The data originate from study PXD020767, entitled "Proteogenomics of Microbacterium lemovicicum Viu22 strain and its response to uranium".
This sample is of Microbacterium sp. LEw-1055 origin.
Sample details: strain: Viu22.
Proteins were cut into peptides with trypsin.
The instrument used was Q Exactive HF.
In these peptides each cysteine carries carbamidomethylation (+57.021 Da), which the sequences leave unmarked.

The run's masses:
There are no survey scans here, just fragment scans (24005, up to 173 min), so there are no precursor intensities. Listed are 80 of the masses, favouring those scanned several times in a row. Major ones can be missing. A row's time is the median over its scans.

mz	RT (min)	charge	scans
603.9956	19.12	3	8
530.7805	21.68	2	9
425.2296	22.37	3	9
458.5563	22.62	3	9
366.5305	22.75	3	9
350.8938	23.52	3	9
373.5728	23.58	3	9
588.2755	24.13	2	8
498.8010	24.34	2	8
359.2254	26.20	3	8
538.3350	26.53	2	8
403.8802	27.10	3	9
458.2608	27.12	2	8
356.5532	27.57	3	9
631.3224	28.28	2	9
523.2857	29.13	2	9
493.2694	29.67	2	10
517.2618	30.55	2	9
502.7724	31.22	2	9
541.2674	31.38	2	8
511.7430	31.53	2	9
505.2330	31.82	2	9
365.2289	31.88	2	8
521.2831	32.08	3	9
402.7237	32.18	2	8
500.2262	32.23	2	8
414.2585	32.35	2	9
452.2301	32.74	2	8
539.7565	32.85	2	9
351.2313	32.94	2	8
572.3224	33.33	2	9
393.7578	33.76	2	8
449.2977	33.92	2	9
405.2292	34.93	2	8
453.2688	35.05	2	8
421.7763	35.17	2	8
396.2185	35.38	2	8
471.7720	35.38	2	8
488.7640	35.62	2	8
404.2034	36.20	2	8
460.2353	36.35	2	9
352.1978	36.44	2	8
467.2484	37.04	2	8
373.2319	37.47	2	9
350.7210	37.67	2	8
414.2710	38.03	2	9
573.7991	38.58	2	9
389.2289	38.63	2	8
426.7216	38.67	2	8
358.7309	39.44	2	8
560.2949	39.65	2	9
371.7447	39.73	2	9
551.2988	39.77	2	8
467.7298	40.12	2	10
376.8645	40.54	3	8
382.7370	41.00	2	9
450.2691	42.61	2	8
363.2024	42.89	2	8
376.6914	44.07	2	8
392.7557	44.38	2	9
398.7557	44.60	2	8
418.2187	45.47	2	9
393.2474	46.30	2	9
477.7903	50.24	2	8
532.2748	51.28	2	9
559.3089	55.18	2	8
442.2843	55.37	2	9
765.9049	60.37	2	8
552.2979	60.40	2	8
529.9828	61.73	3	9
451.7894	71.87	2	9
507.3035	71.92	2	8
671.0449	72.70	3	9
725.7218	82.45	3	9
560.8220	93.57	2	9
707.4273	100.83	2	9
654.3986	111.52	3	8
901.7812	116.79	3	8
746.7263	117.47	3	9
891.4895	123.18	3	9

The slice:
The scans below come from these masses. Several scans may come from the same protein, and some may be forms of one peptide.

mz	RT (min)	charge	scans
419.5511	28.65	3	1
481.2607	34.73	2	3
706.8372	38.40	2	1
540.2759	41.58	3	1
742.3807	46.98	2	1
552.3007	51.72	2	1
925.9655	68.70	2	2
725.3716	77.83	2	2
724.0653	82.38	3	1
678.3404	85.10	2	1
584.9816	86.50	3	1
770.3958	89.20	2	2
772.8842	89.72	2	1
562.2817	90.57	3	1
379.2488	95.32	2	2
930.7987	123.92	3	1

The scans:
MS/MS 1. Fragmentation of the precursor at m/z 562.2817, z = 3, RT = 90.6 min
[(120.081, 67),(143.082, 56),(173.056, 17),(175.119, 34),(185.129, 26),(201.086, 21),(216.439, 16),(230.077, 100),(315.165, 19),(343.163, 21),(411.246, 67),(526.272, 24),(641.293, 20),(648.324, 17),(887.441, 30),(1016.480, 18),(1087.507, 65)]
Candidates:
- AADGGLIAEFVDDHVR (99%)
Peaks accounted for: int DGG 230.077, y3 411.246, imm. F 120.081, y9 1087.507, b2 143.082, y1 175.119, y7 887.441, int IA 185.129, y4 526.272, int DGGL 343.163, int AE 201.086, y5 641.293, y8 1016.480, int DG 173.056

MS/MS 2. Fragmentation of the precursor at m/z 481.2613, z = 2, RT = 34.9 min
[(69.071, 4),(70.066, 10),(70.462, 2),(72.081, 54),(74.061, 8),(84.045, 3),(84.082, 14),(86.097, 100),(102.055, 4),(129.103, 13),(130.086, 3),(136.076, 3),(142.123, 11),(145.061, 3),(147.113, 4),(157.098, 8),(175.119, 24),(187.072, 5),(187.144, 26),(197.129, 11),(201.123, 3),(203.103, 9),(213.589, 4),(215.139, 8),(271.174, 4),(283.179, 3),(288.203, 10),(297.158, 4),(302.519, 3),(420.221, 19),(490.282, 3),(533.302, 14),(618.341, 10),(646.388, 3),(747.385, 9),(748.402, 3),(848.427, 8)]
Candidates:
- ITEGAAMIR (99%)
Peaks accounted for: imm. L/I 86.097, a2 187.144, y1 175.119, b2-H2O 197.129, y2 288.203, y6 618.341, y7 747.385, y8 848.427, imm. T 74.061, b2 215.139, int EG 187.072, y2-NH3 271.174, imm. E 102.055, imm. E-H2O 84.045, y4 490.282

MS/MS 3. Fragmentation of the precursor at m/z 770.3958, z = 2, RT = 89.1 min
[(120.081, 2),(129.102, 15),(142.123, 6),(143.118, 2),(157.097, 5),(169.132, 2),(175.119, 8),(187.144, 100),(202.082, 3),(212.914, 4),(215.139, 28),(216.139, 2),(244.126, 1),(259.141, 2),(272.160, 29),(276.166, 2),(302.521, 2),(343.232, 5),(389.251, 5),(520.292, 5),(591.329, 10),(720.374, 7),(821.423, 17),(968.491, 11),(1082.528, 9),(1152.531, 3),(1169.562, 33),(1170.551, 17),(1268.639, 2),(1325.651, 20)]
Candidates:
- TIGVSNFTEAMLTR (99%)
Peaks accounted for: a2 187.144, y10 1169.562, b3 272.160, b2 215.139, y12 1325.651, y7 821.423, int GV-CO 129.102, y8 968.491, y5 591.329, y9 1082.528, y1 175.119, y6 720.374, y3 389.251, y4 520.292, int GV 157.097, int SN 202.082, y10-NH3 1152.531, y11 1268.639, y2 276.166, imm. F 120.081, y2-NH3 259.141

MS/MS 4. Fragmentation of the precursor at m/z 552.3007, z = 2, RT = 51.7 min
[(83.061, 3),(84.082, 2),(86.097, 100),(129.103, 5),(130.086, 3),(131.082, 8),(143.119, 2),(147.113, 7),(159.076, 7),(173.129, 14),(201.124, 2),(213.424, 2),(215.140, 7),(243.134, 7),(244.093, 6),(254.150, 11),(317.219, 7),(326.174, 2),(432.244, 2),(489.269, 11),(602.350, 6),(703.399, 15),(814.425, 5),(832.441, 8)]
Candidates:
- ASIETLGDAVK (99%)
Peaks accounted for: imm. L/I 86.097, y7 703.399, int SI-CO 173.129, b3-H2O 254.150, y5 489.269, y8 832.441, a2 131.082, y3 317.219, y1 147.113, b2 159.076, int TL 215.140, int IE 243.134, int GDA 244.093, y6 602.350, y1-H2O 129.103, y8-H2O 814.425, y1-NH3 130.086, imm. K-NH3 84.082, y4 432.244, int SI 201.124

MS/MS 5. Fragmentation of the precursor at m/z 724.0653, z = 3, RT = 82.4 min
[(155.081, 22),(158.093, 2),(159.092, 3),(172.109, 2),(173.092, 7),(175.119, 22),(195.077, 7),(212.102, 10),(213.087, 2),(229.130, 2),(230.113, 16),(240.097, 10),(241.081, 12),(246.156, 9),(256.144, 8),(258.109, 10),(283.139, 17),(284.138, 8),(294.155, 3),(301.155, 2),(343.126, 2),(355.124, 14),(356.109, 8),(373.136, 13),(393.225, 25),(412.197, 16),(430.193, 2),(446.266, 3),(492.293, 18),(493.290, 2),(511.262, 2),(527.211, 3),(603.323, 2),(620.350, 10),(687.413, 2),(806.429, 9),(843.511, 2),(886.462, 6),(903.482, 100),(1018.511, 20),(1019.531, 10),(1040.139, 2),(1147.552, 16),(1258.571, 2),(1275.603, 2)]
Candidates:
- GVHVLPVYGGQGYGVQLSALR (80%)
Peaks accounted for: b4 393.225, y1 175.119, b16++ 806.429, b3 294.155, y4 446.266, y6 687.413, y8 843.511, y1-NH3 158.093
Looks chimeric with: ATQEDPWQVFAR, charge 2, m/z 724.35; its peaks: b2 173.092, y2 246.156, b4 430.193, y4 492.293, y5 620.350, y7 903.482, y8 1018.511, y9 1147.552

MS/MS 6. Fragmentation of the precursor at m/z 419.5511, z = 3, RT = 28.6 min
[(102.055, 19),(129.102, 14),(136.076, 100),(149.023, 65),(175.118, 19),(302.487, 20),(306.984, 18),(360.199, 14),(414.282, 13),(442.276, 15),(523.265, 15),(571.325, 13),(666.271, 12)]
Candidates:
- RLTAEYANYR (90%)
Peaks accounted for: imm. Y 136.076, imm. E 102.055, y1 175.118, b4 442.276, y4 523.265, a4 414.282, b5 571.325

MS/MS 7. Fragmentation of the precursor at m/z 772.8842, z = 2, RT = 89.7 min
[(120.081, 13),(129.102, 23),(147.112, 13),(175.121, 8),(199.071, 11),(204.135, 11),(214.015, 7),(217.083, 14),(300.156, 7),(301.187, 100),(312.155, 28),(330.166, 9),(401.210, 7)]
Candidates:
- DTIADVDASGLWPGK (90%)
Peaks accounted for: y3 301.187, b3-H2O 312.155, y1-H2O 129.102, b2 217.083, y1 147.112, b2-H2O 199.071, y2 204.135, b3 330.166, b4 401.210, int IAD 300.156

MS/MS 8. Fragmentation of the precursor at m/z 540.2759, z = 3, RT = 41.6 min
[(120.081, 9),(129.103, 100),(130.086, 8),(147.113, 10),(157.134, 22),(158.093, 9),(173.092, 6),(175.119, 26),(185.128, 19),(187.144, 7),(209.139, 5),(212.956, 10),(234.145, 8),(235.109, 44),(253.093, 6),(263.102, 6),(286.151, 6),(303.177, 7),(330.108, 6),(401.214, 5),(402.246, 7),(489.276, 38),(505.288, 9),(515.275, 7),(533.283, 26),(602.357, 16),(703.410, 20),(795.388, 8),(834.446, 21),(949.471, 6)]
Candidates:
- RAFGTHDMTLSVAGR (99%)
Peaks accounted for: y5 489.276, y1 175.119, b5 533.283, y8 834.446, y7 703.410, y6 602.357, y1-NH3 158.093, a5 505.288, imm. F 120.081, y3 303.177, y4 402.246, b5-H2O 515.275, y3-NH3 286.151, y9 949.471, int HD 253.093

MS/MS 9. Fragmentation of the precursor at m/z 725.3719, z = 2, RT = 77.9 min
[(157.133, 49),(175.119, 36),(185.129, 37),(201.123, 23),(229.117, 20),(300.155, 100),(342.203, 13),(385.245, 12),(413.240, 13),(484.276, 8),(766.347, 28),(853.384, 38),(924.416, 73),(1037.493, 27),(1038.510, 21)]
Candidates:
- AIDLIASGAFSGGDR (99%)
Peaks accounted for: b3 300.155, y10 924.416, a2 157.133, y9 853.384, b2 185.129, y1 175.119, y8 766.347, y11 1037.493, int ID-CO 201.123, int ID 229.117, b4 413.240, int IDL 342.203, a4 385.245

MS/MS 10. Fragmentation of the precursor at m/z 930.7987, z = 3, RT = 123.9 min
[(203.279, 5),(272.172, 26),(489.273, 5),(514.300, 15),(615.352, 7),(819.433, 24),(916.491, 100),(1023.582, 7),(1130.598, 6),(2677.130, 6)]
Candidates:
- LGEEGVDLFLVDSTNADVPGFTPLER (60%)
Peaks accounted for: y8 916.491, y7 819.433, y4 514.300, y5 615.352, y10 1130.598, int DLFL 489.273

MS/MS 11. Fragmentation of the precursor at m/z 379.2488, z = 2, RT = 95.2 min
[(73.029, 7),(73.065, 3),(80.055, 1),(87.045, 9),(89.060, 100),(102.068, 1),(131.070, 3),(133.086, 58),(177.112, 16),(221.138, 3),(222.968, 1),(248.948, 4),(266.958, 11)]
Candidates: unidentified

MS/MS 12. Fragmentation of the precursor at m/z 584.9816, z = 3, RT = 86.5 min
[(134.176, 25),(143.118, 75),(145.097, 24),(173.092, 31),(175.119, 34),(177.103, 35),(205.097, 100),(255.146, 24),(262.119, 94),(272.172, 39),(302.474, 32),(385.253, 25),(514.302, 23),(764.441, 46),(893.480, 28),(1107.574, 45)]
Candidates:
- FGGLTAVDVEHLEIPR (99%)
Peaks accounted for: b2 205.097, b3 262.119, y6 764.441, y9 1107.574, y2 272.172, a2 177.103, y1 175.119, int TA 173.092, y7 893.480, y3 385.253, int TA-CO 145.097, y2-NH3 255.146, y4 514.302

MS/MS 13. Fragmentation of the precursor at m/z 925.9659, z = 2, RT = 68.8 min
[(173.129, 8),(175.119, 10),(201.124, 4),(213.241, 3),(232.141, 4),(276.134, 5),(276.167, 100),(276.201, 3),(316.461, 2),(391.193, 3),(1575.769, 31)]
Candidates:
- VTWGEWDLRIGFDTR (90%)
Peaks accounted for: y2 276.167, b13 1575.769, y1 175.119, a2 173.129, b2 201.124, y3 391.193

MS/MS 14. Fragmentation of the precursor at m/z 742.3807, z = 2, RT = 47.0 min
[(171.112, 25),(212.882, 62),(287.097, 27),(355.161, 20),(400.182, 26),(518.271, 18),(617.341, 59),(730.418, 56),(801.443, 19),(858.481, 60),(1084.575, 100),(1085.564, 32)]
Candidates:
- LGGGDPEGAIVASQGR (90%)
Peaks accounted for: y11 1084.575, y9 858.481, y6 617.341, y7 730.418, int GGGD 287.097, b5 400.182, b2 171.112, int PEGA 355.161, y8 801.443, y5 518.271

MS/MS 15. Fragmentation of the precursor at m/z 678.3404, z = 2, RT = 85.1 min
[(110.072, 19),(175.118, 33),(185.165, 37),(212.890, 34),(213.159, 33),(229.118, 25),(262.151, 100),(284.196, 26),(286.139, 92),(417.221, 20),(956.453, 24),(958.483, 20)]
Candidates:
- LDGLLATMYDSR with an M+1 precursor (85%)
- LDGILATMYDSR with an M+1 precursor (5%)
The sequence fits with Ile and with Leu.
Peaks accounted for under the best match: y2 262.151, b3 286.139, y1 175.118, int GLL 284.196, b2 229.118, y8 956.453

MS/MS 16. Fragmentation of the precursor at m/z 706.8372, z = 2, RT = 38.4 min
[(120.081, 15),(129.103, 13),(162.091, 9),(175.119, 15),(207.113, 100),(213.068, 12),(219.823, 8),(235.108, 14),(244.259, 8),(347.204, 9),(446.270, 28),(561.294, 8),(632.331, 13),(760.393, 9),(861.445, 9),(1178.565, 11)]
Candidates:
- SFTDTTQADVATR (99%)
Peaks accounted for: a2 207.113, y4 446.270, imm. F 120.081, y1 175.119, b2 235.108, y6 632.331, y11 1178.565, y3 347.204, y7 760.393, y8 861.445, y5 561.294

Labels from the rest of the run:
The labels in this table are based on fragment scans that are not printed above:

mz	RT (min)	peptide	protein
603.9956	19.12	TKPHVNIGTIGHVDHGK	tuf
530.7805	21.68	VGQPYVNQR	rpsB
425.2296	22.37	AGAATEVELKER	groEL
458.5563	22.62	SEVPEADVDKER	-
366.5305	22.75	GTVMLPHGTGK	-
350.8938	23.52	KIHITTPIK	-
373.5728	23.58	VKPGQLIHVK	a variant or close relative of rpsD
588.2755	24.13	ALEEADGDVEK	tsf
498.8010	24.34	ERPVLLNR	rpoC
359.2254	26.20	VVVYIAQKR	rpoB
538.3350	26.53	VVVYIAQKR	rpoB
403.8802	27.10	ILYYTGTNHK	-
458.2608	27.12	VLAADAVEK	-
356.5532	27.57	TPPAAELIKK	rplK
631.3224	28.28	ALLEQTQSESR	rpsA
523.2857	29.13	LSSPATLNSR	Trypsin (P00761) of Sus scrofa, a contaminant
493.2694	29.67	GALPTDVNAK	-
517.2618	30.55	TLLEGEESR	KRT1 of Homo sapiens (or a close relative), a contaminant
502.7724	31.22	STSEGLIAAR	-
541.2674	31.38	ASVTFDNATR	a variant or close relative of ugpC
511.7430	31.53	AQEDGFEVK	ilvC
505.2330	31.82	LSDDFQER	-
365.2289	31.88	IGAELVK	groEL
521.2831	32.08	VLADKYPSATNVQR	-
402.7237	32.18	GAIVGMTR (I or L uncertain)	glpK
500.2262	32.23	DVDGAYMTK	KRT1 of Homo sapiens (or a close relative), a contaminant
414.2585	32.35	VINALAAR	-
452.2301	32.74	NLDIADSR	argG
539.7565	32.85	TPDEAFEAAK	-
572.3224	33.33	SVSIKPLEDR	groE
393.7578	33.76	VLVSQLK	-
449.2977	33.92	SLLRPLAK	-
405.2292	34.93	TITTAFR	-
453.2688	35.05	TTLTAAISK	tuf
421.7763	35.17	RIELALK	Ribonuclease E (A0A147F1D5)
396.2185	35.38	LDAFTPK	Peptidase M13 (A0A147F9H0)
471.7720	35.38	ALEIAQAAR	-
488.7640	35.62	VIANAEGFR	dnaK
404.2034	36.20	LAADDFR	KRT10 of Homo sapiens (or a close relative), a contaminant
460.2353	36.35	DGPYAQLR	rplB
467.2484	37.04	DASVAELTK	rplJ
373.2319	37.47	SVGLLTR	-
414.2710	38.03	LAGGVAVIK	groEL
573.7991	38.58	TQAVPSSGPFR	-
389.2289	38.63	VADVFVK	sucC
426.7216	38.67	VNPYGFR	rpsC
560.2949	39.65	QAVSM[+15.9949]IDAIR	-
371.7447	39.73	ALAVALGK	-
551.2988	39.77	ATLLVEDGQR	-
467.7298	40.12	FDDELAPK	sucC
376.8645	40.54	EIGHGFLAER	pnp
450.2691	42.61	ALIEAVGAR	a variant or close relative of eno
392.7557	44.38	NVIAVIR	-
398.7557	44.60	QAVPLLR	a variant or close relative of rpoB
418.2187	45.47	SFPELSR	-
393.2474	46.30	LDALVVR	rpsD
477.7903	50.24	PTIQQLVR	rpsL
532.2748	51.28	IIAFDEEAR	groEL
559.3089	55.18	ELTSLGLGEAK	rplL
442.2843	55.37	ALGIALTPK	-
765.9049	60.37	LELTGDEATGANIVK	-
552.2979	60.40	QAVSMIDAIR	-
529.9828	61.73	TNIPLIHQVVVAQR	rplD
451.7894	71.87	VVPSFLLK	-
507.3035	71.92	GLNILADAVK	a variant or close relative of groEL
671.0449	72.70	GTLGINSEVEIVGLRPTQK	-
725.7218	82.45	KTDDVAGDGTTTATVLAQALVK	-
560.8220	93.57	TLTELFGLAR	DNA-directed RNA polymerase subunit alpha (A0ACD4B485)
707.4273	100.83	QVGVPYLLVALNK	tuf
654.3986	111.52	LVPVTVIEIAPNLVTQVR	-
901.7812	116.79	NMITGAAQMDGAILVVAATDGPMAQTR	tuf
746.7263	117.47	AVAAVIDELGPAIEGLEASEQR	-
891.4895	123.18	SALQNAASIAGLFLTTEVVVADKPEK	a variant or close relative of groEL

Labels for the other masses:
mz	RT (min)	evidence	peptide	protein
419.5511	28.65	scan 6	RLTAEYANYR	-
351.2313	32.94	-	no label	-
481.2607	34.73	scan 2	ITEGAAMIR	pdxS
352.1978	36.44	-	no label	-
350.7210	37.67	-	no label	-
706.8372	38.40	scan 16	SFTDTTQADVATR	-
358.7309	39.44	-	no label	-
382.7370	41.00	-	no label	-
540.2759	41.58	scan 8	RAFGTHDMTLSVAGR	-
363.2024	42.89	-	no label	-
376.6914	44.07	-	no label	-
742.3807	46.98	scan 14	LGGGDPEGAIVASQGR	-
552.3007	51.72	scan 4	ASIETLGDAVK	-
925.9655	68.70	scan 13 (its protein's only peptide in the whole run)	VTWGEWDLRIGFDTR	Amine oxidase (A0A147EU35) (rests on one peptide)
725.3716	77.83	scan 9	AIDLIASGAFSGGDR	-
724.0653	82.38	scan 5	GVHVLPVYGGQGYGVQLSALR (uncertain)	-
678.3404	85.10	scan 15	LDGLLATMYDSR with an M+1 precursor	-
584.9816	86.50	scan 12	FGGLTAVDVEHLEIPR	-
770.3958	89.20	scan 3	TIGVSNFTEAMLTR	-
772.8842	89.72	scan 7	DTIADVDASGLWPGK	-
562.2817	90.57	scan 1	AADGGLIAEFVDDHVR	-
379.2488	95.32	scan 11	no label	-
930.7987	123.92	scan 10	LGEEGVDLFLVDSTNADVPGFTPLER (uncertain)	-